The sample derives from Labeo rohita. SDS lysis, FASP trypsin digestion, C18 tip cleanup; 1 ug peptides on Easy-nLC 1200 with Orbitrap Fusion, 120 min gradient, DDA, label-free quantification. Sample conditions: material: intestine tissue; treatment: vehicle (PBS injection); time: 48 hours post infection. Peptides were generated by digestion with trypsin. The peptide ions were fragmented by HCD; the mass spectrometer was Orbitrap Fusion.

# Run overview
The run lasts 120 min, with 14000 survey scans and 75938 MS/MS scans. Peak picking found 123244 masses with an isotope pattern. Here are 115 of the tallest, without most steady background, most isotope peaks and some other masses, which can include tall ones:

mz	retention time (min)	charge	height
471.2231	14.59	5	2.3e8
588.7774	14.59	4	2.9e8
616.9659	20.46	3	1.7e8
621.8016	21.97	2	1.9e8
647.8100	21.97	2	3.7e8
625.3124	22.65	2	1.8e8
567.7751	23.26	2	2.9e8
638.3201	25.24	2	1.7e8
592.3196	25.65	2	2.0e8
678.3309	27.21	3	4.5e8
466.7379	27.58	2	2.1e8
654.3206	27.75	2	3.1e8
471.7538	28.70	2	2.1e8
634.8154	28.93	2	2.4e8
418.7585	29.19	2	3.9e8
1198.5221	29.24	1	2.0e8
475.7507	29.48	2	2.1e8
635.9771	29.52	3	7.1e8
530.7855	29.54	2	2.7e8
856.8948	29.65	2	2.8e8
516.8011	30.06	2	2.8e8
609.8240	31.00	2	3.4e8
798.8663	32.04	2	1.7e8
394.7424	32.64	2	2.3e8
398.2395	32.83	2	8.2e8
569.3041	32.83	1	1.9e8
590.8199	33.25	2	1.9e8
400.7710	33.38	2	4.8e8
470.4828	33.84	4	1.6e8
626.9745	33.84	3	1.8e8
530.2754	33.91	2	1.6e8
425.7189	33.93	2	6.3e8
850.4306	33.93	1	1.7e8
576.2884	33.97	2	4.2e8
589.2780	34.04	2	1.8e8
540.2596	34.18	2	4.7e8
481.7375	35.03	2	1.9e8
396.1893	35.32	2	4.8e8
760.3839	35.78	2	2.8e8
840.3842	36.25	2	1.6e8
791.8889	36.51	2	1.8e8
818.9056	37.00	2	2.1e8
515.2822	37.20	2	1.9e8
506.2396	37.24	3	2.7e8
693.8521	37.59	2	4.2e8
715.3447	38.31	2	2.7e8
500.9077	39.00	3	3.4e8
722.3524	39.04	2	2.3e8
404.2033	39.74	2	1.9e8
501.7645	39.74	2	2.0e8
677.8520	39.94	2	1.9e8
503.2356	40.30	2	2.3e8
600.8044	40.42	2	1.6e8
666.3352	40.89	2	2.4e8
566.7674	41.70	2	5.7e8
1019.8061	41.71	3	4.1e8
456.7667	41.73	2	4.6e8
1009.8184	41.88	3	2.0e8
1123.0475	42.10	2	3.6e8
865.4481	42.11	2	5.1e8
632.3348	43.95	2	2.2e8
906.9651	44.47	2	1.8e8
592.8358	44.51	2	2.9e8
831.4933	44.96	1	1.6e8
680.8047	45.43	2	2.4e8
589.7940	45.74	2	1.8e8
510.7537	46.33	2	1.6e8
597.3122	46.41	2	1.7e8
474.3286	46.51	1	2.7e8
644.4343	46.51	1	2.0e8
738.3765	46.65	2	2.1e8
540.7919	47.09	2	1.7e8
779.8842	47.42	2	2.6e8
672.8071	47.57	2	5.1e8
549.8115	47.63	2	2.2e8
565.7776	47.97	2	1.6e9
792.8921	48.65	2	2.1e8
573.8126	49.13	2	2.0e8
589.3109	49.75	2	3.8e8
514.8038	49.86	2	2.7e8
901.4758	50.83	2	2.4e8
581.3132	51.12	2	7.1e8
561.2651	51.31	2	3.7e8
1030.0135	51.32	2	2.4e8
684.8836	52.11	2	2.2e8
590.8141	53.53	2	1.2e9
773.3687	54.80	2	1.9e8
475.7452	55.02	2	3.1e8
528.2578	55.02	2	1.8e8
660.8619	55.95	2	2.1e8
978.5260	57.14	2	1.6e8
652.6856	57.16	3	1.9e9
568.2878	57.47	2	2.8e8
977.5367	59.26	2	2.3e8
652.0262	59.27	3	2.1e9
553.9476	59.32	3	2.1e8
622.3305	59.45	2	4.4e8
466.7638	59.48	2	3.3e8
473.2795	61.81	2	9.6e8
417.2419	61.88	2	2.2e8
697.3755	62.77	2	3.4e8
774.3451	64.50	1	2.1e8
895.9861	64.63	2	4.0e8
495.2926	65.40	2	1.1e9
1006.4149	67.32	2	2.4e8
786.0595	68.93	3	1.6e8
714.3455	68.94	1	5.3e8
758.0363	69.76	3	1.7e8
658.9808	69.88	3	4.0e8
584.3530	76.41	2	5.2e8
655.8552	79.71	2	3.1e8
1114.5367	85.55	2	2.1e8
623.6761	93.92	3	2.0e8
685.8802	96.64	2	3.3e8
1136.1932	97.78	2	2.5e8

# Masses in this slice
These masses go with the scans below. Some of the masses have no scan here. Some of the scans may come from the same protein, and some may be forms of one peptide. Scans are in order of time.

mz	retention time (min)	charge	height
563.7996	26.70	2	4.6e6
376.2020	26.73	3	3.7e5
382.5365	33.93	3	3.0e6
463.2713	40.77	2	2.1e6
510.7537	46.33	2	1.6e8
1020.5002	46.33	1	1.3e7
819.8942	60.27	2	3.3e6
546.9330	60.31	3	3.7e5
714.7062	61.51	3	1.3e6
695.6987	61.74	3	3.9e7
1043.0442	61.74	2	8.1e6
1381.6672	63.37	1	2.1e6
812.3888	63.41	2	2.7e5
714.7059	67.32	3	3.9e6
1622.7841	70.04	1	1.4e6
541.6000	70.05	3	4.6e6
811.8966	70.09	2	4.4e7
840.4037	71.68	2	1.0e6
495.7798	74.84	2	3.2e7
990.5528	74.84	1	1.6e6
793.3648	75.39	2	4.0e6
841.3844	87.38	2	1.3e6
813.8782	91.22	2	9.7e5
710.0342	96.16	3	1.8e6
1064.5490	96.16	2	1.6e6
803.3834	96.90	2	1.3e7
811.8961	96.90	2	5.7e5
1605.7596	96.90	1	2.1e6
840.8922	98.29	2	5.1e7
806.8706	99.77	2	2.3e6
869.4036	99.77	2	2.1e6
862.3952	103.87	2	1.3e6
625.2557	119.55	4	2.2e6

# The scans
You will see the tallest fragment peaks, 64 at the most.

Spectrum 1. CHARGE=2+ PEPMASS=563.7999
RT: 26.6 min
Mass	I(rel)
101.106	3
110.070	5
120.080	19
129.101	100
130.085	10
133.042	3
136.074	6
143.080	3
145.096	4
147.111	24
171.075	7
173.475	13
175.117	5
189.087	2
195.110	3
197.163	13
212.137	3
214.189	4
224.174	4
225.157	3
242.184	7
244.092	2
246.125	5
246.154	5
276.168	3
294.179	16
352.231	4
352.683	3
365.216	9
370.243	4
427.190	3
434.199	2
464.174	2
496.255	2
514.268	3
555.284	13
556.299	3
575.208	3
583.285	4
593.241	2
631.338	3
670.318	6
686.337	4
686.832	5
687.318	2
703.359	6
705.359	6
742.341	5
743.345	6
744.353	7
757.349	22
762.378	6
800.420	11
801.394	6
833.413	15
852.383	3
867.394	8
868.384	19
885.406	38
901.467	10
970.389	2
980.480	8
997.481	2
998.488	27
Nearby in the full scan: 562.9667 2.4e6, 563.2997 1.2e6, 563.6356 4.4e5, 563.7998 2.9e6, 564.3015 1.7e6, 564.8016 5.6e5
ID: KIQSSSMAFK
Confidence in the match: 99%
Other contenders: none in contention
From: Transgelin (ROHU_028681, A0A498M4Q9)
Annotation: 101.106 [a(1)], 120.080 [imm. F], 129.101 [y(1)-H2O], 130.085 [y(1)-NH3], 147.111 [y(1)], 214.189 [a(2)], 224.174 [b(2)-H2O], 225.157 [b(2)-NH3], 242.184 [b(2)], 276.168 [y(2)-H2O], 294.179 [y(2)], 352.231 [b(3)-H2O], 365.216 [y(3)], 370.243 [b(3)], 434.199 [y(8)-H2O++], 496.255 [y(4)], 555.284 [precursor-NH3++], 583.285 [y(5)], 631.338 [b(6)], 670.318 [y(6)], 757.349 [y(7)], 762.378 [b(7)], 833.413 [b(8)], 867.394 [y(8)-H2O], 868.384 [y(8)-NH3], 885.406 [y(8)], 980.480 [b(9)], 998.488 [y(9)]

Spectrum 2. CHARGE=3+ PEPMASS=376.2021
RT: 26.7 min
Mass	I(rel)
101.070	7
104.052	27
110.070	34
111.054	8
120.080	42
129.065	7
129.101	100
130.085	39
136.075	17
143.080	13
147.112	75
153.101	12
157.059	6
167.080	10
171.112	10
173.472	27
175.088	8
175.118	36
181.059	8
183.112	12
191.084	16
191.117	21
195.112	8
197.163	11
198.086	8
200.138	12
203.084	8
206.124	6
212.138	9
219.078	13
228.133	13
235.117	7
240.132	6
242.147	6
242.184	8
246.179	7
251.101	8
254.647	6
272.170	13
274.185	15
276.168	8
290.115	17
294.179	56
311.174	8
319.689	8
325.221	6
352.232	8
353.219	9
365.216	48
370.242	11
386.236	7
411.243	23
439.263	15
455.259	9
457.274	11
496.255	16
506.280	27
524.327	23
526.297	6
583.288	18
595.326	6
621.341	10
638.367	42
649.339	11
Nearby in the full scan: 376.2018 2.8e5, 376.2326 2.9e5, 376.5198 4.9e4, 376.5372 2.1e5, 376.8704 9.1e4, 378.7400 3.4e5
The same neutral mass as scan 1, in a different charge state and at about the same time. Shared peaks include scan 1's b(2), b(3), y(1), y(2), y(3), y(4) and y(5).
ID: KIQSSSMAFK
Confidence in the match: 98%
Other contenders: none in contention
From: Transgelin (ROHU_028681, A0A498M4Q9)
Annotation: 101.070 [imm. Q], 104.052 [imm. M], 120.080 [imm. F], 129.101 [y(1)-H2O], 130.085 [y(1)-NH3], 147.112 [y(1)], 183.112 [y(3)++], 242.184 [b(2)], 276.168 [y(2)-H2O], 290.115 [SMA internal], 294.179 [y(2)], 352.232 [b(3)-H2O], 353.219 [b(3)-NH3], 365.216 [y(3)], 370.242 [b(3)], 439.263 [b(4)-H2O], 457.274 [b(4)], 496.255 [y(4)], 526.297 [b(5)-H2O], 583.288 [y(5)]

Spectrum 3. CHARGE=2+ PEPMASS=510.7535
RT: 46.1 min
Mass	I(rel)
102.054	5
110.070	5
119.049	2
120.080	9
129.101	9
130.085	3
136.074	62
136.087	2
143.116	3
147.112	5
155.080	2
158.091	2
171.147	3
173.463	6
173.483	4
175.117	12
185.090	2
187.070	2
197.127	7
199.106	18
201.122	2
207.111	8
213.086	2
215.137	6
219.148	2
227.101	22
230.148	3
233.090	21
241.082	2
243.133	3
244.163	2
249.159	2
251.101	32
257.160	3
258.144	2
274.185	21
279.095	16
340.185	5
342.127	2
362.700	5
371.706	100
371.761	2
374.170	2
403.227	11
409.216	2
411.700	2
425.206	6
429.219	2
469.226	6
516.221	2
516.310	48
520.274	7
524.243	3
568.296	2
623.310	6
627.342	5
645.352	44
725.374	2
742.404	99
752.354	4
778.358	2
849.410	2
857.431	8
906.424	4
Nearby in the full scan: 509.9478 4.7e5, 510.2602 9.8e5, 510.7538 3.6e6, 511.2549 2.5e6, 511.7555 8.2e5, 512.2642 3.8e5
ID: YDPELEVR
Confidence in the match: 99%
Other contenders: none in contention
From: Transgelin (ROHU_028681, A0A498M4Q9)
Annotation: 102.054 [imm. E], 136.074 [imm. Y], 158.091 [y(1)-NH3], 175.117 [y(1)], 185.090 [DP-CO internal], 199.106 [PE-CO internal], 213.086 [DP internal], 215.137 [EL-CO internal], 227.101 [PE internal], 243.133 [EL internal], 251.101 [a(2)], 257.160 [y(2)-NH3], 274.185 [y(2)], 279.095 [b(2)], 340.185 [PEL internal], 342.127 [DPE internal], 362.700 [y(6)-H2O++], 371.706 [y(6)++], 403.227 [y(3)], 429.219 [y(7)++], 469.226 [PELE internal], 516.310 [y(4)], 568.296 [PELEV internal], 627.342 [y(5)-H2O], 645.352 [y(5)], 725.374 [y(6)-NH3], 742.404 [y(6)], 857.431 [y(7)]
Further peaks fit a co-eluting peptide: LGPEVDAYR (2+), giving 409.216 [y(3)], 524.243 [y(4)], 623.310 [y(5)], 752.354 [y(6)], 849.410 [y(7)], 906.424 [y(8)]

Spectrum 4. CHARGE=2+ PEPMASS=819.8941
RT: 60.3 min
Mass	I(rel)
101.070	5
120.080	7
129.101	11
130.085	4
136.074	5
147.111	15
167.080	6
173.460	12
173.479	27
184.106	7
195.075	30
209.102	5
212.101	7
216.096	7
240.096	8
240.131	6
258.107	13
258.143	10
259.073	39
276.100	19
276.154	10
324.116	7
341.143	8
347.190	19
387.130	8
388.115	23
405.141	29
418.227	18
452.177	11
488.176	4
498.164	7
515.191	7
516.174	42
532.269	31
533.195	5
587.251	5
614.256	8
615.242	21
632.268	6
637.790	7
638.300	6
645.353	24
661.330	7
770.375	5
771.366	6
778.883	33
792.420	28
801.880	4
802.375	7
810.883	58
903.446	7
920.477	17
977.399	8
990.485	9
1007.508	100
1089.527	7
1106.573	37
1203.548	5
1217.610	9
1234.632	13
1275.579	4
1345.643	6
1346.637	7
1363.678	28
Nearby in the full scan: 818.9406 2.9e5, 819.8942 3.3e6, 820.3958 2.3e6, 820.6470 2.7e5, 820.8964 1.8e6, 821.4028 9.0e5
ID: QM(ox)EQVSQFLNAAEK
Confidence in the match: 99%
Other contenders: none in contention
From: Transgelin (ROHU_028681, A0A498M4Q9)
Annotation: 101.070 [a(1)], 120.080 [imm. F], 129.101 [y(1)-H2O], 130.085 [y(1)-NH3], 147.111 [y(1)], 212.101 [b(2)-CH4SO], 216.096 [SQ internal], 240.096 [EQ-H2O internal], 258.107 [EQ internal], 258.143 [y(2)-H2O], 259.073 [b(2)-NH3], 276.100 [b(2)], 276.154 [y(2)], 341.143 [b(3)-CH4SO], 347.190 [y(3)], 387.130 [b(3)-H2O], 388.115 [b(3)-NH3], 405.141 [b(3)], 418.227 [y(4)], 515.191 [b(4)-H2O], 516.174 [b(4)-NH3], 532.269 [y(5)], 533.195 [b(4)], 614.256 [b(5)-H2O], 615.242 [b(5)-NH3], 632.268 [b(5)], 645.353 [y(6)], 792.420 [y(7)], 810.883 [precursor-H2O++], 903.446 [y(8)-NH3], 920.477 [y(8)], 977.399 [b(8)-NH3], 990.485 [y(9)-NH3], 1007.508 [y(9)], 1106.573 [y(10)], 1203.548 [b(10)-H2O], 1217.610 [y(11)-NH3], 1234.632 [y(11)], 1363.678 [y(12)]

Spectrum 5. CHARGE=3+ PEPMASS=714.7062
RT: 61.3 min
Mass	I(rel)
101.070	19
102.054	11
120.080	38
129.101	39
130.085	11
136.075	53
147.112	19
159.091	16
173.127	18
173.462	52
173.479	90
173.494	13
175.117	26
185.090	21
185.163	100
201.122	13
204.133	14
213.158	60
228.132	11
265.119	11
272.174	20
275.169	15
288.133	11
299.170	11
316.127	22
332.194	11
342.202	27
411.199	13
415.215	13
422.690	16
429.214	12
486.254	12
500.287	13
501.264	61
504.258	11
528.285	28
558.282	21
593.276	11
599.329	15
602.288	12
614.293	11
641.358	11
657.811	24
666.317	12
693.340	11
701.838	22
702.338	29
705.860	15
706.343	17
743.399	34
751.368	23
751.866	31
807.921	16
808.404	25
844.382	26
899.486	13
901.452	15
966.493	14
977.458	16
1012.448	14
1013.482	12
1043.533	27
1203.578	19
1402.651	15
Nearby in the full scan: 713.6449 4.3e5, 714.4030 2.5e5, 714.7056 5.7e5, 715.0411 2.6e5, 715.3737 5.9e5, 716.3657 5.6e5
ID: LVEWIVAQC(cam)GSGVGK(cam)PEAGK
Confidence in the match: 50%
Other contenders: LVEWIVAQC(cam)GSGVGKPE(cam)AGK (20%)
The site of the modification is ambiguous.
From: Transgelin (ROHU_028681, A0A498M4Q9), if the peptide is right
Annotation, taking the likeliest candidate: 101.070 [imm. Q], 102.054 [imm. E], 129.101 [y(1)-H2O], 130.085 [y(1)-NH3], 147.112 [y(1)], 159.091 [imm. W], 185.163 [a(2)], 204.133 [y(2)], 213.158 [b(2)], 275.169 [y(3)], 288.133 [EW-CO internal], 299.170 [VAQ internal], 316.127 [EW internal], 342.202 [b(3)], 501.264 [y(5)], 528.285 [b(4)], 593.276 [y(12)-H2O++], 602.288 [y(12)++], 641.358 [b(5)], 657.811 [y(13)-NH3++], 666.317 [y(13)++], 701.838 [y(14)++], 702.338 [y(14)++ isotope], 743.399 [y(7)], 751.368 [y(15)++], 751.866 [y(15)++ isotope], 807.921 [y(16)++], 899.486 [y(9)], 1043.533 [y(11)], 1203.578 [y(12)], 1402.651 [y(14)]

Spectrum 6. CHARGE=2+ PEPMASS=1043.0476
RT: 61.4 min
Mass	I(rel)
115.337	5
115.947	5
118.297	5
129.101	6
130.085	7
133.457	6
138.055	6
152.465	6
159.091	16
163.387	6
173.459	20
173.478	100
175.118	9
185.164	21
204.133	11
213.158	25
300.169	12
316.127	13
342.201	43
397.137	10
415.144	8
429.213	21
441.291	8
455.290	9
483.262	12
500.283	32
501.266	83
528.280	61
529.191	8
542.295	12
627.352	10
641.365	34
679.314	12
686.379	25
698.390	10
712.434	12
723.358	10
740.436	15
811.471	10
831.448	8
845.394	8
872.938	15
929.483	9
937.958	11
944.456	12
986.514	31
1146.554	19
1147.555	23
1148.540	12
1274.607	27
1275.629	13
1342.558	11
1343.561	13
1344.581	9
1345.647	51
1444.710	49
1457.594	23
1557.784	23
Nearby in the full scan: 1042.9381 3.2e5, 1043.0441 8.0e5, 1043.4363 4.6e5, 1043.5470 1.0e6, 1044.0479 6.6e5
ID: LVEWIVAQC(cam)GSGVGKPEAGK
Confidence in the match: 99%
Other contenders: none in contention
From: Transgelin (ROHU_028681, A0A498M4Q9)
Annotation: 129.101 [y(1)-H2O], 130.085 [y(1)-NH3], 159.091 [imm. W], 185.164 [a(2)], 204.133 [y(2)], 213.158 [b(2)], 300.169 [WI internal], 316.127 [EW internal], 342.201 [b(3)], 429.213 [EWI internal], 483.262 [y(5)-H2O], 500.283 [a(4)], 501.266 [y(5)], 528.280 [b(4)], 641.365 [b(5)], 686.379 [y(7)], 712.434 [a(6)], 740.436 [b(6)], 811.471 [b(7)], 986.514 [y(11)], 1146.554 [y(12)], 1147.555 [y(12) isotope], 1274.607 [y(13)], 1345.647 [y(14)], 1444.710 [y(15)], 1557.784 [y(16)]

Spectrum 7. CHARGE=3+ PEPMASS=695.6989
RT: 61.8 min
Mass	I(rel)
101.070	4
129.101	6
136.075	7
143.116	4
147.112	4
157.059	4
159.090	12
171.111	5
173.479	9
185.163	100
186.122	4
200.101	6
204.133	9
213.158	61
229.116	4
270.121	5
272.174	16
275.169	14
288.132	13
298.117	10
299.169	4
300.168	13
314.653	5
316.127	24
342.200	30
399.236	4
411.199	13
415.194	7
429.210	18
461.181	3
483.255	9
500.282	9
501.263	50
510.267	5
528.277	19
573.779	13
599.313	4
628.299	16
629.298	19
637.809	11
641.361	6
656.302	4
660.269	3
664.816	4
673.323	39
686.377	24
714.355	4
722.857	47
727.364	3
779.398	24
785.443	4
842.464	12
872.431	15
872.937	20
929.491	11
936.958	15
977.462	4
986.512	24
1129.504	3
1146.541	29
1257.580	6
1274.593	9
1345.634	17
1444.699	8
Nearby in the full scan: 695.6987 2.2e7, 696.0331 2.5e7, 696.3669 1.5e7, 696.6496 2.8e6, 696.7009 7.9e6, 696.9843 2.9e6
Same neutral mass as scan 6, in a different charge state and at about the same time. The peaks in common include scan 6's y(2), y(5), y(7), y(11), y(12), y(13), y(14) and y(15).
ID: LVEWIVAQC(cam)GSGVGKPEAGK
Confidence in the match: 99%
Other contenders: none in contention
From: Transgelin (ROHU_028681, A0A498M4Q9)
Annotation: 101.070 [imm. Q], 129.101 [y(1)-H2O], 143.116 [VA-CO internal], 147.112 [y(1)], 159.090 [imm. W], 171.111 [VA internal], 185.163 [a(2)], 186.122 [y(2)-H2O], 200.101 [AQ internal], 204.133 [y(2)], 213.158 [b(2)], 229.116 [VE internal], 272.174 [WI-CO internal], 275.169 [y(3)], 288.132 [EW-CO internal], 298.117 [EW-H2O internal], 299.169 [VAQ internal], 300.168 [WI internal], 316.127 [EW internal], 342.200 [b(3)], 399.236 [WIV internal], 411.199 [EWI-H2O internal], 415.194 [VEW internal], 429.210 [EWI internal], 483.255 [y(5)-H2O], 500.282 [a(4)], 501.263 [y(5)], 510.267 [b(4)-H2O], 528.277 [b(4)], 573.779 [y(12)++], 629.298 [y(13)-NH3++], 637.809 [y(13)++], 641.361 [b(5)], 664.816 [y(14)-NH3++], 673.323 [y(14)++], 686.377 [y(7)], 714.355 [y(15)-NH3++], 722.857 [y(15)++], 779.398 [y(16)++], 785.443 [y(8)], 842.464 [y(9)], 872.431 [y(17)++], 872.937 [y(17)++ isotope], 929.491 [y(10)], 936.958 [y(18)++], 986.512 [y(11)], 1129.504 [y(12)-NH3], 1146.541 [y(12)], 1257.580 [y(13)-NH3], 1274.593 [y(13)], 1345.634 [y(14)], 1444.699 [y(15)]

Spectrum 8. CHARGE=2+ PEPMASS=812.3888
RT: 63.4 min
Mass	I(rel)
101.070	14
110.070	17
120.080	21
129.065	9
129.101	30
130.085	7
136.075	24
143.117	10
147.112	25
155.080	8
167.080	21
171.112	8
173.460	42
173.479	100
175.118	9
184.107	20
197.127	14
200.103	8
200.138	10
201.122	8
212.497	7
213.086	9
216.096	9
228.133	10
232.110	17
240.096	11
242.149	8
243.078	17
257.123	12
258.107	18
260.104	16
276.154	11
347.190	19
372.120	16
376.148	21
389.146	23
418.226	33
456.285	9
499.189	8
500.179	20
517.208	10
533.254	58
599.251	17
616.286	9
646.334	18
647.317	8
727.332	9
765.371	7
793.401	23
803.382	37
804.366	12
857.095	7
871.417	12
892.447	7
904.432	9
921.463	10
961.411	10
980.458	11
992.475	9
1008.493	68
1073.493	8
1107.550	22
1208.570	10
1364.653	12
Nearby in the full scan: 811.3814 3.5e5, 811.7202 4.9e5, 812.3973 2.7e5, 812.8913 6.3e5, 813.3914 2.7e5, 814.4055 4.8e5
Relative to scan 4, this peptide measures about 15.01 Da lighter. The peaks in common include that scan's y(1), y(2), y(3) and y(4).
ID: QMEQVSQFLN(deam)AAEK
Confidence in the match: 99%
Other contenders: none in contention
From: Transgelin (ROHU_028681, A0A498M4Q9)
Annotation: 101.070 [a(1)], 120.080 [imm. F], 129.101 [y(1)-H2O], 130.085 [y(1)-NH3], 147.112 [y(1)], 200.138 [QV-CO internal], 216.096 [SQ internal], 228.133 [QV internal], 232.110 [a(2)], 240.096 [EQ-H2O internal], 243.078 [b(2)-NH3], 258.107 [EQ internal], 260.104 [b(2)], 276.154 [y(2)], 347.190 [y(3)], 372.120 [b(3)-NH3], 389.146 [b(3)], 418.226 [y(4)], 499.189 [b(4)-H2O], 500.179 [b(4)-NH3], 517.208 [b(4)], 533.254 [y(5)], 599.251 [b(5)-NH3], 646.334 [y(6)], 793.401 [y(7)], 803.382 [precursor-H2O++], 904.432 [y(8)-NH3], 921.463 [y(8)], 961.411 [b(8)-NH3], 1008.493 [y(9)], 1073.493 [b(9)-H2O], 1107.550 [y(10)], 1364.653 [y(12)]

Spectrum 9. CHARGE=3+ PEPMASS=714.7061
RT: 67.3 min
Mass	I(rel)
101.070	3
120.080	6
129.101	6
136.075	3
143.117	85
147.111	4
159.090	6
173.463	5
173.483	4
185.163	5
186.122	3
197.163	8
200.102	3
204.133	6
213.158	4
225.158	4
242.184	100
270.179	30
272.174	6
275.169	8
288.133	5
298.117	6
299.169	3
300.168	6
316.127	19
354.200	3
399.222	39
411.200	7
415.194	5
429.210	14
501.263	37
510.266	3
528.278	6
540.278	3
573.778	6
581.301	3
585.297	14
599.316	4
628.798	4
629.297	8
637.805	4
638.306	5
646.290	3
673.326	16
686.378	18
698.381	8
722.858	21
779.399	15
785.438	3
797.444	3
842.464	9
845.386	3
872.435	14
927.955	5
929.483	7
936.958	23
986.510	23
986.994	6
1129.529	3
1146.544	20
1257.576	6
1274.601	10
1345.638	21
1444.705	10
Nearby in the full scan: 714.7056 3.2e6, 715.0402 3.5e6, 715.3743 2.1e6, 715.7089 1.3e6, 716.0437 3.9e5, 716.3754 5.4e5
Relative to scan 6, this peptide measures about 57.02 Da heavier. The peaks in common include scan 6's y(2), y(5), y(7), y(11), y(12), y(13), y(14) and y(15). Moved by the same mass: that scan's b(2) to 270.179, b(3) to 399.222, b(4) to 585.297, b(5) to 698.381, b(6) to 797.444.
ID: (cam)-LVEWIVAQC(cam)GSGVGKPEAGK
Confidence in the match: 65%
Other contenders: none in contention
From: Transgelin (ROHU_028681, A0A498M4Q9), if the peptide is right
Annotation: 101.070 [imm. Q], 129.101 [y(1)-H2O], 143.117 [a(1)], 147.111 [y(1)], 159.090 [imm. W], 185.163 [IV-CO internal], 186.122 [y(2)-H2O], 200.102 [AQ internal], 204.133 [y(2)], 213.158 [IV internal], 242.184 [a(2)], 270.179 [b(2)], 272.174 [WI-CO internal], 275.169 [y(3)], 288.133 [EW-CO internal], 298.117 [EW-H2O internal], 299.169 [VAQ internal], 300.168 [WI internal], 316.127 [EW internal], 399.222 [b(3)], 411.200 [EWI-H2O internal], 415.194 [VEW internal], 429.210 [EWI internal], 501.263 [y(5)], 528.278 [VEWI internal], 573.778 [y(12)++], 585.297 [b(4)], 628.798 [y(13)-H2O++], 629.297 [y(13)-NH3++], 637.805 [y(13)++], 638.306 [y(13)++ isotope], 673.326 [y(14)++], 686.378 [y(7)], 698.381 [b(5)], 722.858 [y(15)++], 779.399 [y(16)++], 785.438 [y(8)], 797.444 [b(6)], 842.464 [y(9)], 872.435 [y(17)++], 927.955 [y(18)-H2O++], 936.958 [y(18)++], 986.510 [y(11)], 1129.529 [y(12)-NH3], 1146.544 [y(12)], 1257.576 [y(13)-NH3], 1274.601 [y(13)], 1345.638 [y(14)], 1444.705 [y(15)]

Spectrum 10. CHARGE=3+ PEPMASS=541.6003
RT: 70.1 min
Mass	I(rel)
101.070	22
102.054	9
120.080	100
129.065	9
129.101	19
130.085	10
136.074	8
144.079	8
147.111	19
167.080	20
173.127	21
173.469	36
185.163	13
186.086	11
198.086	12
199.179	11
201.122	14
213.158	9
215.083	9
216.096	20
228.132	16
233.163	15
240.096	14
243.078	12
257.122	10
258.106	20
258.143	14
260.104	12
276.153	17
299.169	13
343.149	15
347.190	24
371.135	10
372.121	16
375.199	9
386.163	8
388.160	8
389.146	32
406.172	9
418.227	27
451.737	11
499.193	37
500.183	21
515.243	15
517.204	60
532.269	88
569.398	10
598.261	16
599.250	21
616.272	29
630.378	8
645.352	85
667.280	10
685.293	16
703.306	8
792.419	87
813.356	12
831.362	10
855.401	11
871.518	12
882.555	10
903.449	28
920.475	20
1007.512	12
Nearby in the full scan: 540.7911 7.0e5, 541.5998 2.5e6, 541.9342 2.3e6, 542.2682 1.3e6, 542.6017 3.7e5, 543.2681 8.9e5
Relative to scan 8, the neutral mass is about 0.98 Da lighter. Recurring here: scan 8's b(2), b(3), b(4), y(1), y(2), y(3) and y(4). Shifted by that mass: that scan's y(5) to 532.269, y(6) to 645.352, y(7) to 792.419, y(8) to 920.475, y(9) to 1007.512.
ID: QMEQVSQFLNAAEK
Confidence in the match: 99%
Other contenders: none in contention
From: Transgelin (ROHU_028681, A0A498M4Q9)
Annotation: 101.070 [a(1)], 102.054 [imm. E], 120.080 [imm. F], 129.101 [y(1)-H2O], 130.085 [y(1)-NH3], 147.111 [y(1)], 186.086 [NA internal], 198.086 [SQ-H2O internal], 216.096 [SQ internal], 228.132 [QV internal], 240.096 [EQ-H2O internal], 243.078 [b(2)-NH3], 257.122 [NAA internal], 258.106 [EQ internal], 258.143 [y(2)-H2O], 260.104 [b(2)], 276.153 [y(2)], 299.169 [LNA internal], 347.190 [y(3)], 371.135 [b(3)-H2O], 372.121 [b(3)-NH3], 375.199 [FLN internal], 386.163 [NAAE internal], 389.146 [b(3)], 418.227 [y(4)], 451.737 [y(8)-H2O++], 499.193 [b(4)-H2O], 515.243 [y(5)-NH3], 517.204 [b(4)], 532.269 [y(5)], 598.261 [b(5)-H2O], 599.250 [b(5)-NH3], 616.272 [b(5)], 645.352 [y(6)], 685.293 [b(6)-H2O], 703.306 [b(6)], 792.419 [y(7)], 813.356 [b(7)-H2O], 831.362 [b(7)], 903.449 [y(8)-NH3], 920.475 [y(8)], 1007.512 [y(9)]

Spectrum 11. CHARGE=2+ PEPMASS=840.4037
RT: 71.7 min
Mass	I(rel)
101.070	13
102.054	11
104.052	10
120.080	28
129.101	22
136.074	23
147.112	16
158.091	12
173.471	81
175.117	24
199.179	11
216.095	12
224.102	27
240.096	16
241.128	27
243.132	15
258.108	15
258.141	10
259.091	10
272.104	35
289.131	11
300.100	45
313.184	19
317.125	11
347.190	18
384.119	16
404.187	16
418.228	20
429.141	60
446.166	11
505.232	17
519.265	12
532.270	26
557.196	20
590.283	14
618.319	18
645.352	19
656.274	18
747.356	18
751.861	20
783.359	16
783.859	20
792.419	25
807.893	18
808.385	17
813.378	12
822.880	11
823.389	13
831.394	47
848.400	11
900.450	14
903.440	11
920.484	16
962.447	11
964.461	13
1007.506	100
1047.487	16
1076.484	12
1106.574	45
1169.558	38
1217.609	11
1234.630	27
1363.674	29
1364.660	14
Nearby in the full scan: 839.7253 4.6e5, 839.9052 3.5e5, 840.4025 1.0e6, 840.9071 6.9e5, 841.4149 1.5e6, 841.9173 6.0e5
Against scan 10, this peptide measures about 57.01 Da heavier. The peaks in common include scan 10's y(1), y(3), y(4), y(5), y(6), y(7), y(8) and y(9). Shifted by that mass: scan 10's b(2) to 317.125, b(3) to 446.166.
ID: QM(cam)EQVSQFLNAAEK
Confidence in the match: 50%
Other contenders: (cam)-QMEQVSQFLNAAEK (15%)
The site of the modification is ambiguous.
From: Transgelin (ROHU_028681, A0A498M4Q9), if the peptide is right
Annotation, taking the likeliest candidate: 101.070 [a(1)], 102.054 [imm. E], 104.052 [imm. M], 120.080 [imm. F], 129.101 [y(1)-H2O], 147.112 [y(1)], 216.095 [SQ internal], 240.096 [EQ-H2O internal], 258.108 [EQ internal], 258.141 [y(2)-H2O], 289.131 [a(2)], 300.100 [b(2)-NH3], 317.125 [b(2)], 347.190 [y(3)], 418.228 [y(4)], 429.141 [b(3)-NH3], 446.166 [b(3)], 532.270 [y(5)], 557.196 [b(4)-NH3], 645.352 [y(6)], 792.419 [y(7)], 831.394 [precursor-H2O++], 920.484 [y(8)], 1007.506 [y(9)], 1106.574 [y(10)], 1217.609 [y(11)-NH3], 1234.630 [y(11)], 1363.674 [y(12)]

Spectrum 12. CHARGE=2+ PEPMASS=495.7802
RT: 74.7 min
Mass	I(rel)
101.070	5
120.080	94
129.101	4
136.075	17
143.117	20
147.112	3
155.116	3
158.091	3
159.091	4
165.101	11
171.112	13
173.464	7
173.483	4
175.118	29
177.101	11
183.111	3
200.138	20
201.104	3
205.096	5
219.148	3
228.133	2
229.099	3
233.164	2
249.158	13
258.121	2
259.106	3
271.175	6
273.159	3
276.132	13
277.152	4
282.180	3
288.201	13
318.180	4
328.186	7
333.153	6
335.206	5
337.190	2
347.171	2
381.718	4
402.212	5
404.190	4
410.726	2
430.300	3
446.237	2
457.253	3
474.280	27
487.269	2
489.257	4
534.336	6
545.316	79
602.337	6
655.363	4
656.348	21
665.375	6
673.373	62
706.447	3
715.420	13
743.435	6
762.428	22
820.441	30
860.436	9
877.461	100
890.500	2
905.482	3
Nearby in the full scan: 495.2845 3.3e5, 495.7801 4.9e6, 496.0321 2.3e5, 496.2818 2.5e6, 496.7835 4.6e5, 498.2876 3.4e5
ID: LGFQAWLR
Confidence in the match: 99%
Other contenders: none in contention
From: Transgelin (ROHU_028681, A0A498M4Q9)
Annotation: 101.070 [imm. Q], 120.080 [imm. F], 143.117 [a(2)], 158.091 [y(1)-NH3], 159.091 [imm. W], 171.112 [b(2)], 175.118 [y(1)], 177.101 [GF-CO internal], 205.096 [GF internal], 258.121 [AW internal], 271.175 [y(2)-NH3], 273.159 [y(4)++], 276.132 [FQ internal], 288.201 [y(2)], 318.180 [b(3)], 333.153 [GFQ internal], 337.190 [y(5)++], 347.171 [FQA internal], 402.212 [y(6)-NH3++], 404.190 [GFQA internal], 410.726 [y(6)++], 446.237 [b(4)], 457.253 [y(3)-NH3], 474.280 [y(3)], 545.316 [y(4)], 656.348 [y(5)-NH3], 673.373 [y(5)], 820.441 [y(6)], 860.436 [y(7)-NH3], 877.461 [y(7)]

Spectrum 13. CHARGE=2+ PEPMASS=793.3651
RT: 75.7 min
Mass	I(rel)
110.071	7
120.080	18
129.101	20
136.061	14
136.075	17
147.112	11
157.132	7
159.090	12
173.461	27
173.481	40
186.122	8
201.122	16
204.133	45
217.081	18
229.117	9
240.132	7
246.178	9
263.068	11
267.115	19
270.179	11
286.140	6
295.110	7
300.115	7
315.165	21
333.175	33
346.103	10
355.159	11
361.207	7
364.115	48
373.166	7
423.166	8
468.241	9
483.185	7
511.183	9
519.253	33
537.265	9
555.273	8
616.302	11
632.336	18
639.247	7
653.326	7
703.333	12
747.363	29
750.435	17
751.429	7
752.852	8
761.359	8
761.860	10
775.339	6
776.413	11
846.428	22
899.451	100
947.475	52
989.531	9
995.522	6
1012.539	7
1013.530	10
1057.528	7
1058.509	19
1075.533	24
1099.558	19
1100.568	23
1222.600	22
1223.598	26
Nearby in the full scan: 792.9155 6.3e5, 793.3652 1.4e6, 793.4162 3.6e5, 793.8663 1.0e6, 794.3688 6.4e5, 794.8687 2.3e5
ID: TDM(ox)FQTVDLWEGK
Confidence in the match: 99%
Other contenders: none in contention
From: Transgelin (ROHU_028681, A0A498M4Q9)
Annotation: 120.080 [imm. F], 129.101 [y(1)-H2O], 147.112 [y(1)], 159.090 [imm. W], 186.122 [y(2)-H2O], 201.122 [TV internal], 204.133 [y(2)], 217.081 [b(2)], 263.068 [DM(ox) internal], 267.115 [M(ox)F-CO internal], 295.110 [M(ox)F internal], 300.115 [b(3)-CH4SO], 315.165 [y(3)-H2O], 333.175 [y(3)], 346.103 [b(3)-H2O], 364.115 [b(3)], 423.166 [M(ox)FQ internal], 483.185 [a(4)], 511.183 [b(4)], 519.253 [y(4)], 632.336 [y(5)], 747.363 [y(6)], 761.359 [precursor-CH4SO++], 761.860 [precursor-CH4SO++ isotope], 846.428 [y(7)], 947.475 [y(8)], 1057.528 [y(9)-H2O], 1058.509 [y(9)-NH3], 1075.533 [y(9)], 1222.600 [y(10)], 1223.598 [y(10) isotope]
Further peaks fit a co-eluting peptide: DLGSLSLPVSPSEQR (2+), giving 229.117 [b(2)], 286.140 [b(3)], 373.166 [b(4)], 616.302 [y(5)], 703.333 [y(6)], 899.451 [y(8)], 1012.539 [y(9)]

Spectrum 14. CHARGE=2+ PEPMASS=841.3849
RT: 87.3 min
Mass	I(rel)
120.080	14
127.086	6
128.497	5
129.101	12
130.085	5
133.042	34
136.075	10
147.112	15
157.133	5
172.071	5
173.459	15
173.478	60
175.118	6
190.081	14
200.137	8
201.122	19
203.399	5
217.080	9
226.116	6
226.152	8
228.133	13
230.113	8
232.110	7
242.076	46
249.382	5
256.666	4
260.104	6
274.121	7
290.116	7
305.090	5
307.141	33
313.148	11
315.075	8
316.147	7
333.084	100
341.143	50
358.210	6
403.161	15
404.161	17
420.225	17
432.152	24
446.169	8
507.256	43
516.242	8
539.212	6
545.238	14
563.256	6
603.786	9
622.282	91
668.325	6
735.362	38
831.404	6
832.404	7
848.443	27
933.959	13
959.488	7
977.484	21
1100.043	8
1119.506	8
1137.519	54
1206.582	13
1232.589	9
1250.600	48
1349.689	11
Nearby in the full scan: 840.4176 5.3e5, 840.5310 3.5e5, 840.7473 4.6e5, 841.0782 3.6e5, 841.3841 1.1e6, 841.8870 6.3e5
ID: DGC(cam)VLC(cam)ELIN(deam)SLC(cam)K
Confidence in the match: 99%
Other contenders: none in contention
From: Transgelin (ROHU_028681, A0A498M4Q9)
Annotation: 129.101 [y(1)-H2O], 130.085 [y(1)-NH3], 133.042 [imm. C(cam)], 147.112 [y(1)], 201.122 [SL internal], 232.110 [C(cam)V-CO internal], 260.104 [C(cam)V internal], 274.121 [LC(cam) internal], 290.116 [y(2)-NH3], 305.090 [a(3)], 307.141 [y(2)], 315.075 [b(3)-H2O], 316.147 [IN(deam)S internal], 333.084 [b(3)], 403.161 [LC(cam)E internal], 420.225 [y(3)], 432.152 [b(4)], 507.256 [y(4)], 516.242 [LC(cam)EL internal], 545.238 [b(5)], 622.282 [y(5)], 735.362 [y(6)], 848.443 [y(7)], 959.488 [y(8)-H2O], 977.484 [y(8)], 1119.506 [y(9)-H2O], 1137.519 [y(9)], 1232.589 [y(10)-H2O], 1250.600 [y(10)]

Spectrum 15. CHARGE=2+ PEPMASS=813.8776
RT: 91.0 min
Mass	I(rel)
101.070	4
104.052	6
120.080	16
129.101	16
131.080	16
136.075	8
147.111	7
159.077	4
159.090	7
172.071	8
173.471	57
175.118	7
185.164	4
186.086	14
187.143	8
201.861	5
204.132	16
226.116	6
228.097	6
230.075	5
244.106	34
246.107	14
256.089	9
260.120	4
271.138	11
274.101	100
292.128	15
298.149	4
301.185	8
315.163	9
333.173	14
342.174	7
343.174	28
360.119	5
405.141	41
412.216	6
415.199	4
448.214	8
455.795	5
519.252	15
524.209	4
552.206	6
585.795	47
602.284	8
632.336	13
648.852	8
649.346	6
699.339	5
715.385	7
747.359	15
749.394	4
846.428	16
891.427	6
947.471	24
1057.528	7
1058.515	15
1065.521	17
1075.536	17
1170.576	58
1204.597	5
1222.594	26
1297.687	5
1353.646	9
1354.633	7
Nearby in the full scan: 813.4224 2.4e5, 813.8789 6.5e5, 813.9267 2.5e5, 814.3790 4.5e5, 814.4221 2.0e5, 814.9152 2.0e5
Compared with scan 13, the neutral mass is about 41.03 Da heavier. The peaks in common include that scan's y(3), y(4), y(5), y(6), y(7), y(8), y(9) and y(10). Moved by the same mass: that scan's b(3) to 405.141, b(4) to 552.206.
ID: (cam)-TDMFQTVDLWEGK
Confidence in the match: 85%
Other contenders: none in contention
From: Transgelin (ROHU_028681, A0A498M4Q9)
Annotation: 101.070 [imm. Q], 104.052 [imm. M], 120.080 [imm. F], 129.101 [y(1)-H2O], 131.080 [a(1)], 147.111 [y(1)], 159.077 [b(1)], 159.090 [imm. W], 204.132 [y(2)], 246.107 [a(2)], 256.089 [b(2)-H2O], 274.101 [b(2)], 315.163 [y(3)-H2O], 333.173 [y(3)], 405.141 [b(3)], 415.199 [y(7)-NH3++], 519.252 [y(4)], 524.209 [a(4)], 552.206 [b(4)], 632.336 [y(5)], 747.359 [y(6)], 846.428 [y(7)], 947.471 [y(8)], 1057.528 [y(9)-H2O], 1058.515 [y(9)-NH3], 1075.536 [y(9)], 1204.597 [y(10)-H2O], 1222.594 [y(10)], 1353.646 [y(11)]

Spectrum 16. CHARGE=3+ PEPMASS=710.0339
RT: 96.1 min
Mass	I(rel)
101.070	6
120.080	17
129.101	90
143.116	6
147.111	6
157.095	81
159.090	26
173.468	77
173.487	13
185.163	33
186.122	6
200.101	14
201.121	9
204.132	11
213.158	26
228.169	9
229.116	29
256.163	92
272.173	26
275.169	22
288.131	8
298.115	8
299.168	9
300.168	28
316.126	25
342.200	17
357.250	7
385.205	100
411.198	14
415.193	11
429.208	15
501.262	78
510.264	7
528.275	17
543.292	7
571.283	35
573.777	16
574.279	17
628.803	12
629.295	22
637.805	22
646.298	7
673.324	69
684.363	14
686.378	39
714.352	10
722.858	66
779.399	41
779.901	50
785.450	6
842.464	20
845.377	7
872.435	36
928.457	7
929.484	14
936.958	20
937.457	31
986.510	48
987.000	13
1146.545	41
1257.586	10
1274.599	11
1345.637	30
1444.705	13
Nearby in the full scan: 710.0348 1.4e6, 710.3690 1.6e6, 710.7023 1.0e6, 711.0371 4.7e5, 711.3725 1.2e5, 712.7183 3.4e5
Against scan 6, the neutral mass is about 43.00 Da heavier. Recurring here: that scan's y(2), y(5), y(7), y(11), y(12), y(13), y(14) and y(15). Shifted by that mass: that scan's b(2) to 256.163, b(3) to 385.205, b(4) to 571.283, b(5) to 684.363.
ID: (carb)-LVEWIVAQC(cam)GSGVGKPEAGK
Confidence in the match: 85%
Other contenders: none in contention
From: Transgelin (ROHU_028681, A0A498M4Q9)
Annotation: 101.070 [imm. Q], 129.101 [a(1)], 147.111 [y(1)], 157.095 [b(1)], 159.090 [imm. W], 185.163 [IV-CO internal], 186.122 [y(2)-H2O], 200.101 [AQ internal], 201.121 [VE-CO internal], 204.132 [y(2)], 213.158 [IV internal], 228.169 [a(2)], 229.116 [VE internal], 256.163 [b(2)], 272.173 [WI-CO internal], 275.169 [y(3)], 288.131 [EW-CO internal], 298.115 [EW-H2O internal], 299.168 [VAQ internal], 300.168 [WI internal], 316.126 [EW internal], 385.205 [b(3)], 411.198 [EWI-H2O internal], 415.193 [VEW internal], 429.208 [EWI internal], 501.262 [y(5)], 528.275 [VEWI internal], 571.283 [b(4)], 573.777 [y(12)++], 574.279 [y(12)++ isotope], 628.803 [y(13)-H2O++], 629.295 [y(13)-NH3++], 637.805 [y(13)++], 673.324 [y(14)++], 684.363 [b(5)], 686.378 [y(7)], 722.858 [y(15)++], 779.399 [y(16)++], 779.901 [y(16)++ isotope], 785.450 [y(8)], 842.464 [y(9)], 872.435 [y(17)++], 936.958 [y(18)++], 937.457 [y(18)++ isotope], 986.510 [y(11)], 1146.545 [y(12)], 1257.586 [y(13)-NH3], 1274.599 [y(13)], 1345.637 [y(14)], 1444.705 [y(15)]

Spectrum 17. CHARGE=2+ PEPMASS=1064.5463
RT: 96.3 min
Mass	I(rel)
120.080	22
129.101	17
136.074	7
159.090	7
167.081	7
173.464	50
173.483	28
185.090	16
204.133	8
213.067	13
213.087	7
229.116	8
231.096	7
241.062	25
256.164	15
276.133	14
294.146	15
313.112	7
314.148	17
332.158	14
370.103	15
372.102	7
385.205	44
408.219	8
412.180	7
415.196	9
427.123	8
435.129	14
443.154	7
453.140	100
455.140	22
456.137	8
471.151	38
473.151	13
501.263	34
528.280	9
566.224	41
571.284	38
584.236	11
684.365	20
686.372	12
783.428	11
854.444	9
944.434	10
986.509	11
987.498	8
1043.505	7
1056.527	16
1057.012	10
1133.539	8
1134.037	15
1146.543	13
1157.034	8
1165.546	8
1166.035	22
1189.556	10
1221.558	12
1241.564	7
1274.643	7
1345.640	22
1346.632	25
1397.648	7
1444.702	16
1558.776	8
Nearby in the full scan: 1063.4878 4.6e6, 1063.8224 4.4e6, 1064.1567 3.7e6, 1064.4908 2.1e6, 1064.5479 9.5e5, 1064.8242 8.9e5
Same neutral mass as scan 16, in a different charge state and at about the same time. The peaks in common include scan 16's b(5), y(2), y(5), y(7), y(11), y(12), y(14) and y(15).
ID: (carb)-LVEWIVAQC(cam)GSGVGKPEAGK
Confidence in the match: 85%
Other contenders: none in contention
From: Transgelin (ROHU_028681, A0A498M4Q9)
Annotation: 129.101 [a(1)], 159.090 [imm. W], 204.133 [y(2)], 256.164 [b(2)], 385.205 [b(3)], 415.196 [VEW internal], 501.263 [y(5)], 528.280 [VEWI internal], 571.284 [b(4)], 684.365 [b(5)], 686.372 [y(7)], 783.428 [b(6)], 986.509 [y(11)], 1146.543 [y(12)], 1345.640 [y(14)], 1444.702 [y(15)]

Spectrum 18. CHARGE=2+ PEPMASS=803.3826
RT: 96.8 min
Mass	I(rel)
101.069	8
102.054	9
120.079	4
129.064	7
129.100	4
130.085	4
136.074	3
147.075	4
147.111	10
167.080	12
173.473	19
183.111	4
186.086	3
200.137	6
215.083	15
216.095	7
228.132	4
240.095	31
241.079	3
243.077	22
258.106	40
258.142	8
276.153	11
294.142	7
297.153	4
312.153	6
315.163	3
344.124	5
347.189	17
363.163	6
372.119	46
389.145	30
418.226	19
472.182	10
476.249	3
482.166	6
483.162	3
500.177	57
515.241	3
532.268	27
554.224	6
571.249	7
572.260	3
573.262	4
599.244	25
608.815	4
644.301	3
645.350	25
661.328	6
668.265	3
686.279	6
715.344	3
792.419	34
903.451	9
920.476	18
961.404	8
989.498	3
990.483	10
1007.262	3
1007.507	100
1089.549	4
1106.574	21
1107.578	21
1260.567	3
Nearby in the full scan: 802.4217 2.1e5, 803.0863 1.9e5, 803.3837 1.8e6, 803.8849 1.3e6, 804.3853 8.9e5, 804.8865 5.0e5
Compared with scan 10, the neutral mass is about 17.03 Da lighter. Shared peaks include scan 10's y(2), y(3), y(4), y(5), y(6), y(7), y(8) and y(9). Moved by the same mass: that scan's b(2) to 243.077, b(3) to 372.119, b(4) to 500.177, b(5) to 599.244, b(6) to 686.279.
ID: (pyro)-QMEQVSQFLNAAEK
Confidence in the match: 99%
Other contenders: none in contention
From: Transgelin (ROHU_028681, A0A498M4Q9)
Annotation: 101.069 [imm. Q], 102.054 [imm. E], 120.079 [imm. F], 129.100 [y(1)-H2O], 130.085 [y(1)-NH3], 147.111 [y(1)], 186.086 [NA internal], 200.137 [QV-CO internal], 215.083 [a(2)], 216.095 [SQ internal], 228.132 [QV internal], 240.095 [EQ-H2O internal], 243.077 [b(2)], 258.106 [EQ internal], 258.142 [y(2)-H2O], 276.153 [y(2)], 297.153 [QVS-H2O internal], 315.163 [QVS internal], 344.124 [a(3)], 347.189 [y(3)], 363.163 [SQF internal], 372.119 [b(3)], 389.145 [MEQ internal], 418.226 [y(4)], 472.182 [a(4)], 476.249 [SQFL internal], 482.166 [b(4)-H2O], 500.177 [b(4)], 515.241 [y(5)-NH3], 532.268 [y(5)], 571.249 [a(5)], 599.244 [b(5)], 608.815 [y(11)-H2O++], 645.350 [y(6)], 668.265 [b(6)-H2O], 686.279 [b(6)], 792.419 [y(7)], 903.451 [y(8)-NH3], 920.476 [y(8)], 961.404 [b(8)], 989.498 [y(9)-H2O], 990.483 [y(9)-NH3], 1007.507 [y(9)], 1089.549 [y(10)-NH3], 1106.574 [y(10)], 1107.578 [y(10) isotope]

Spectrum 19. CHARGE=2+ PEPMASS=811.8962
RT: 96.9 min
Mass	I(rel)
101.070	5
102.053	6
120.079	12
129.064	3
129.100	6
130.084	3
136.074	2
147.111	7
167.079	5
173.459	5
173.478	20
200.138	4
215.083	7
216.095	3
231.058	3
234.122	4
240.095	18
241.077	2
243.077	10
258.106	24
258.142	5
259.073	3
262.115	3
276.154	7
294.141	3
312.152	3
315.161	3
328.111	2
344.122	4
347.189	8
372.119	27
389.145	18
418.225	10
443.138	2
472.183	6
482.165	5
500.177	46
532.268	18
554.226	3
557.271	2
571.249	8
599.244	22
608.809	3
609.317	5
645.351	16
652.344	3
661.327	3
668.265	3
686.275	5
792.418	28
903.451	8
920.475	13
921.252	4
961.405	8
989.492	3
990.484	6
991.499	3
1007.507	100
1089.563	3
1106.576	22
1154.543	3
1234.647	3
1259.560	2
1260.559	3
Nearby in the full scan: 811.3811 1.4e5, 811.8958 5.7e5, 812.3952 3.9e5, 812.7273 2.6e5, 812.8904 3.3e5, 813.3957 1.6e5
The same neutral mass as scan 10, in a different charge state, but 27 min later. Recurring here: that scan's y(2), y(3), y(4), y(5), y(6), y(7), y(8) and y(9).
ID: QMEQVSQFLNAAEK
Confidence in the match: 95%
Other contenders: none in contention
From: Transgelin (ROHU_028681, A0A498M4Q9)
Annotation: 101.070 [a(1)], 102.053 [imm. E], 120.079 [imm. F], 129.100 [y(1)-H2O], 130.084 [y(1)-NH3], 147.111 [y(1)], 216.095 [SQ internal], 240.095 [EQ-H2O internal], 243.077 [b(2)-NH3], 258.106 [EQ internal], 258.142 [y(2)-H2O], 276.154 [y(2)], 315.161 [QVS internal], 347.189 [y(3)], 372.119 [b(3)-NH3], 389.145 [b(3)], 418.225 [y(4)], 500.177 [b(4)-NH3], 532.268 [y(5)], 599.244 [b(5)-NH3], 608.809 [y(11)-H2O++], 645.351 [y(6)], 686.275 [b(6)-NH3], 792.418 [y(7)], 903.451 [y(8)-NH3], 920.475 [y(8)], 961.405 [b(8)-NH3], 989.492 [y(9)-H2O], 990.484 [y(9)-NH3], 1007.507 [y(9)], 1106.576 [y(10)], 1259.560 [b(11)-NH3], 1260.559 [b(11)-NH3 isotope]

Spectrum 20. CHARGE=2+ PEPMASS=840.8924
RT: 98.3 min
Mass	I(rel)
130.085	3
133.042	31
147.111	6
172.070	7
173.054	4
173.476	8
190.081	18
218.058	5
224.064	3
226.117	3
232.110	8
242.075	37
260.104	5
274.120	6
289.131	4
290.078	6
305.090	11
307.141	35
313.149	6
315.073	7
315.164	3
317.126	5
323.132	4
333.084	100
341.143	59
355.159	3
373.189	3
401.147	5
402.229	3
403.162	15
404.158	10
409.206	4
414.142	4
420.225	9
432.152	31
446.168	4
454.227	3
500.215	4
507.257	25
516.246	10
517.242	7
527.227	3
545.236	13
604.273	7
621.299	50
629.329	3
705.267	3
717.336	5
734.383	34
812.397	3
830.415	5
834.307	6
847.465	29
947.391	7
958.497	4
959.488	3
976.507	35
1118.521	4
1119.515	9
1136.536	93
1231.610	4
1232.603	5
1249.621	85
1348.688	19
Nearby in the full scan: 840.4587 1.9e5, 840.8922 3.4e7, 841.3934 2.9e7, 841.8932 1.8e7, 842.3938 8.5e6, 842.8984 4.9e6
Against scan 14, the neutral mass is about 0.99 Da lighter. The peaks in common include that scan's b(3), b(4), b(5), y(1), y(2), y(3) and y(4). Moved by the same mass: scan 14's y(5) to 621.299, y(6) to 734.383, y(7) to 847.465, y(8) to 976.507, y(9) to 1136.536.
ID: DGC(cam)VLC(cam)ELINSLC(cam)K
Confidence in the match: 99%
Other contenders: none in contention
From: Transgelin (ROHU_028681, A0A498M4Q9)
Annotation: 130.085 [y(1)-NH3], 133.042 [imm. C(cam)], 147.111 [y(1)], 173.054 [b(2)], 218.058 [GC(cam) internal], 232.110 [C(cam)V-CO internal], 260.104 [C(cam)V internal], 274.120 [LC(cam) internal], 289.131 [y(2)-H2O], 290.078 [C(cam)E internal], 305.090 [a(3)], 307.141 [y(2)], 315.073 [b(3)-H2O], 315.164 [INS internal], 317.126 [GC(cam)V internal], 333.084 [b(3)], 373.189 [C(cam)VL internal], 403.162 [LC(cam)E internal], 404.158 [a(4)], 414.142 [b(4)-H2O], 420.225 [y(3)], 432.152 [b(4)], 507.257 [y(4)], 516.246 [LC(cam)EL internal], 517.242 [a(5)], 527.227 [b(5)-H2O], 545.236 [b(5)], 604.273 [y(5)-NH3], 621.299 [y(5)], 705.267 [b(6)], 734.383 [y(6)], 834.307 [b(7)], 847.465 [y(7)], 947.391 [b(8)], 958.497 [y(8)-H2O], 959.488 [y(8)-NH3], 976.507 [y(8)], 1118.521 [y(9)-H2O], 1119.515 [y(9)-NH3], 1136.536 [y(9)], 1231.610 [y(10)-H2O], 1232.603 [y(10)-NH3], 1249.621 [y(10)], 1348.688 [y(11)]

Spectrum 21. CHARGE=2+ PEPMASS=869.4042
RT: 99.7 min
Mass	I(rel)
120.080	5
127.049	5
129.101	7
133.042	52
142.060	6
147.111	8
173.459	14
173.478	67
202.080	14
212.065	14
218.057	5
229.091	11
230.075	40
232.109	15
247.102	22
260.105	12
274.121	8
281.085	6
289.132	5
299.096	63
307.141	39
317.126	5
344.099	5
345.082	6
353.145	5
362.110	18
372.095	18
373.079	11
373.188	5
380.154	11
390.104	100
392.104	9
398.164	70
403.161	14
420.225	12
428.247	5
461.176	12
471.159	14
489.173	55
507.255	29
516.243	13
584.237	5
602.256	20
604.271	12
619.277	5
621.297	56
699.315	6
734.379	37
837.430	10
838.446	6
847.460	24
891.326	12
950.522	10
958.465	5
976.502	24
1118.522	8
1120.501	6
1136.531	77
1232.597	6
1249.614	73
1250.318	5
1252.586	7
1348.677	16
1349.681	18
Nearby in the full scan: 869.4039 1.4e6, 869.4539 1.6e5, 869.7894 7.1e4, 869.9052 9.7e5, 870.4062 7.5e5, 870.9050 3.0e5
Against scan 20, this peptide measures about 57.02 Da heavier. Shared peaks include scan 20's y(4), y(5), y(6), y(7), y(8), y(9), y(10) and y(11). Moved by the same mass: scan 20's b(2) to 230.075, b(3) to 390.104, b(4) to 489.173, b(5) to 602.256, b(7) to 891.326.
ID: (cam)-DGC(cam)VLC(cam)ELINSLC(cam)K
Confidence in the match: 50%
Other contenders: D(cam)GC(cam)VLC(cam)ELINSLC(cam)K (15%)
The site of the modification is ambiguous.
From: Transgelin (ROHU_028681, A0A498M4Q9), if the peptide is right
Annotation, taking the likeliest candidate: 129.101 [y(1)-H2O], 133.042 [imm. C(cam)], 147.111 [y(1)], 202.080 [a(2)], 212.065 [b(2)-H2O], 218.057 [GC(cam) internal], 230.075 [b(2)], 232.109 [C(cam)V-CO internal], 260.105 [C(cam)V internal], 274.121 [LC(cam) internal], 289.132 [y(2)-H2O], 307.141 [y(2)], 317.126 [GC(cam)V internal], 362.110 [a(3)], 372.095 [b(3)-H2O], 373.188 [C(cam)VL internal], 390.104 [b(3)], 403.161 [LC(cam)E internal], 420.225 [y(3)], 428.247 [LINS internal], 461.176 [a(4)], 471.159 [b(4)-H2O], 489.173 [b(4)], 507.255 [y(4)], 516.243 [LC(cam)EL internal], 602.256 [b(5)], 604.271 [y(5)-NH3], 621.297 [y(5)], 734.379 [y(6)], 847.460 [y(7)], 891.326 [b(7)], 976.502 [y(8)], 1118.522 [y(9)-H2O], 1136.531 [y(9)], 1232.597 [y(10)-NH3], 1249.614 [y(10)], 1348.677 [y(11)], 1349.681 [y(11) isotope]

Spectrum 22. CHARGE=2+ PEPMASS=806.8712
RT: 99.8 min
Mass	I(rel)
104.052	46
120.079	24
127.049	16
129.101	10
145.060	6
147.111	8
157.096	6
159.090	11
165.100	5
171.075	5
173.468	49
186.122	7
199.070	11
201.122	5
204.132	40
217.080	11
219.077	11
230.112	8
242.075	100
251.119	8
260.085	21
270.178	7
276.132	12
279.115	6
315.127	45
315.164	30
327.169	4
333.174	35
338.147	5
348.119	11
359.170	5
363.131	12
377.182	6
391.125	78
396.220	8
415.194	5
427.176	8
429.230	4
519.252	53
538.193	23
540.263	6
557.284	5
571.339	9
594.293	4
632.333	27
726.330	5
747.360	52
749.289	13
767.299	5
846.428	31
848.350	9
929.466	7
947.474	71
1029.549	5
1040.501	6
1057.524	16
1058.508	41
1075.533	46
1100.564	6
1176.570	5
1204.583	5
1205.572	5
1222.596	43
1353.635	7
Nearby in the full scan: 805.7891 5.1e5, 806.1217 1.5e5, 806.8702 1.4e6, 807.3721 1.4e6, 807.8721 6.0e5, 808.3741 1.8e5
Relative to scan 15, the neutral mass is about 14.01 Da lighter. Recurring here: scan 15's y(4), y(5), y(6), y(7), y(8), y(9), y(10) and y(11). Moved by the same mass: that scan's b(1) to 145.060, b(2) to 260.085, b(3) to 391.125, b(4) to 538.193.
ID: (carb)-TDMFQTVDLWEGK
Confidence in the match: 90%
Other contenders: none in contention
From: Transgelin (ROHU_028681, A0A498M4Q9)
Annotation: 104.052 [imm. M], 120.079 [imm. F], 129.101 [y(1)-H2O], 145.060 [b(1)], 147.111 [y(1)], 159.090 [imm. W], 186.122 [y(2)-H2O], 201.122 [TV internal], 204.132 [y(2)], 230.112 [QT internal], 242.075 [b(2)-H2O], 251.119 [MF-CO internal], 260.085 [b(2)], 276.132 [FQ internal], 279.115 [MF internal], 315.164 [y(3)-H2O], 333.174 [y(3)], 359.170 [FQT-H2O internal], 363.131 [a(3)], 377.182 [FQT internal], 391.125 [b(3)], 415.194 [DLW internal], 429.230 [TVDL internal], 519.252 [y(4)], 538.193 [b(4)], 632.333 [y(5)], 726.330 [y(12)-NH3++], 747.360 [y(6)], 749.289 [b(6)-H2O], 767.299 [b(6)], 846.428 [y(7)], 848.350 [b(7)-H2O], 929.466 [y(8)-H2O], 947.474 [y(8)], 1057.524 [y(9)-H2O], 1058.508 [y(9)-NH3], 1075.533 [y(9)], 1204.583 [y(10)-H2O], 1205.572 [y(10)-NH3], 1222.596 [y(10)], 1353.635 [y(11)]

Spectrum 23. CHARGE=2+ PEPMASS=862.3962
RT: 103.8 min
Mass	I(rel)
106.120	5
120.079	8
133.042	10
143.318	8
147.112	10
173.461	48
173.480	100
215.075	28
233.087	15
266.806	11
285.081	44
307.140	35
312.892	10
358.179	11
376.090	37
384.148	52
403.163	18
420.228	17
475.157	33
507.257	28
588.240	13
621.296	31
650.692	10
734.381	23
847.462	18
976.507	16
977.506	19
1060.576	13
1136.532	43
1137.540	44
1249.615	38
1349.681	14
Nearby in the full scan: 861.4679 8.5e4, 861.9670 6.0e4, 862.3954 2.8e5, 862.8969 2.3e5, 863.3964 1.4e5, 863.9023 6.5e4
Relative to scan 20, the neutral mass is about 43.01 Da heavier. Shared peaks include scan 20's y(3), y(4), y(5), y(6), y(7), y(8), y(9) and y(10). Shifted by that mass: that scan's b(3) to 376.090, b(4) to 475.157, b(5) to 588.240.
ID: (carb)-DGC(cam)VLC(cam)ELINSLC(cam)K
Confidence in the match: 85%
Other contenders: none in contention
From: Transgelin (ROHU_028681, A0A498M4Q9)
Annotation: 133.042 [imm. C(cam)], 147.112 [y(1)], 307.140 [y(2)], 376.090 [b(3)], 403.163 [LC(cam)E internal], 420.228 [y(3)], 475.157 [b(4)], 507.257 [y(4)], 588.240 [b(5)], 621.296 [y(5)], 734.381 [y(6)], 847.462 [y(7)], 976.507 [y(8)], 977.506 [y(8) isotope], 1136.532 [y(9)], 1137.540 [y(9) isotope], 1249.615 [y(10)]

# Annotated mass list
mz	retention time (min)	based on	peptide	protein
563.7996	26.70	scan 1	KIQSSSMAFK	Transgelin (A0A498M4Q9)
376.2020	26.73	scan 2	KIQSSSMAFK	Transgelin (A0A498M4Q9)
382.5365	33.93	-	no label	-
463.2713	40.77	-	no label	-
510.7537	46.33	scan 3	YDPELEVR	Transgelin (A0A498M4Q9)
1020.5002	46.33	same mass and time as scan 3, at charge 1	YDPELEVR	Transgelin (A0A498M4Q9)
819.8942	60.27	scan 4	QM(ox)EQVSQFLNAAEK	Transgelin (A0A498M4Q9)
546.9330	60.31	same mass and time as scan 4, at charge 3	QM(ox)EQVSQFLNAAEK	Transgelin (A0A498M4Q9)
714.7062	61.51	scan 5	LVEWIVAQC(cam)GSGVGK(cam)PEAGK (uncertain)	Transgelin (A0A498M4Q9), if the peptide is right
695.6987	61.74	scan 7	LVEWIVAQC(cam)GSGVGKPEAGK	Transgelin (A0A498M4Q9)
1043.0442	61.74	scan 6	LVEWIVAQC(cam)GSGVGKPEAGK	Transgelin (A0A498M4Q9)
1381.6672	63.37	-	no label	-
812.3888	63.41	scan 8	QMEQVSQFLN(deam)AAEK	Transgelin (A0A498M4Q9)
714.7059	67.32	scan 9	(cam)-LVEWIVAQC(cam)GSGVGKPEAGK (uncertain)	Transgelin (A0A498M4Q9), if the peptide is right
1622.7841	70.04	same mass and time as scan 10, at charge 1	QMEQVSQFLNAAEK	Transgelin (A0A498M4Q9)
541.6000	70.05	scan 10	QMEQVSQFLNAAEK	Transgelin (A0A498M4Q9)
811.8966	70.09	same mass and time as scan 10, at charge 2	QMEQVSQFLNAAEK	Transgelin (A0A498M4Q9)
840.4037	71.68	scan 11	QM(cam)EQVSQFLNAAEK (uncertain)	Transgelin (A0A498M4Q9), if the peptide is right
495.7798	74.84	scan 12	LGFQAWLR	Transgelin (A0A498M4Q9)
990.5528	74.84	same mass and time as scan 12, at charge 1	LGFQAWLR	Transgelin (A0A498M4Q9)
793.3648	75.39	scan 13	TDM(ox)FQTVDLWEGK	Transgelin (A0A498M4Q9)
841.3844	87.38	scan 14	DGC(cam)VLC(cam)ELIN(deam)SLC(cam)K	Transgelin (A0A498M4Q9)
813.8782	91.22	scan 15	(cam)-TDMFQTVDLWEGK	Transgelin (A0A498M4Q9)
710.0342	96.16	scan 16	(carb)-LVEWIVAQC(cam)GSGVGKPEAGK	Transgelin (A0A498M4Q9)
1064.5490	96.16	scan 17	(carb)-LVEWIVAQC(cam)GSGVGKPEAGK	Transgelin (A0A498M4Q9)
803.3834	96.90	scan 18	(pyro)-QMEQVSQFLNAAEK	Transgelin (A0A498M4Q9)
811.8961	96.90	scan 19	QMEQVSQFLNAAEK	Transgelin (A0A498M4Q9)
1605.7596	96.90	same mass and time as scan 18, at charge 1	(pyro)-QMEQVSQFLNAAEK	Transgelin (A0A498M4Q9)
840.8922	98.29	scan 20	DGC(cam)VLC(cam)ELINSLC(cam)K	Transgelin (A0A498M4Q9)
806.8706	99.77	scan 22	(carb)-TDMFQTVDLWEGK	Transgelin (A0A498M4Q9)
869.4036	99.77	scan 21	(cam)-DGC(cam)VLC(cam)ELINSLC(cam)K (uncertain)	Transgelin (A0A498M4Q9), if the peptide is right
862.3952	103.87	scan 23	(carb)-DGC(cam)VLC(cam)ELINSLC(cam)K	Transgelin (A0A498M4Q9)
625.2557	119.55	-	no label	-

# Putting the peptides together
- Scans 1, 2, 3, 4, 6, 7, 8, 10, 12, 13, 14, 15, 16, 17, 18, 19, 20, 22 and 23: 7 peptides of Transgelin (ROHU_028681, A0A498M4Q9). These scans cover residues 204-253, 259-282 and 288-300 of its 381 residues. Scans 5, 9, 11 and 21 may belong here too.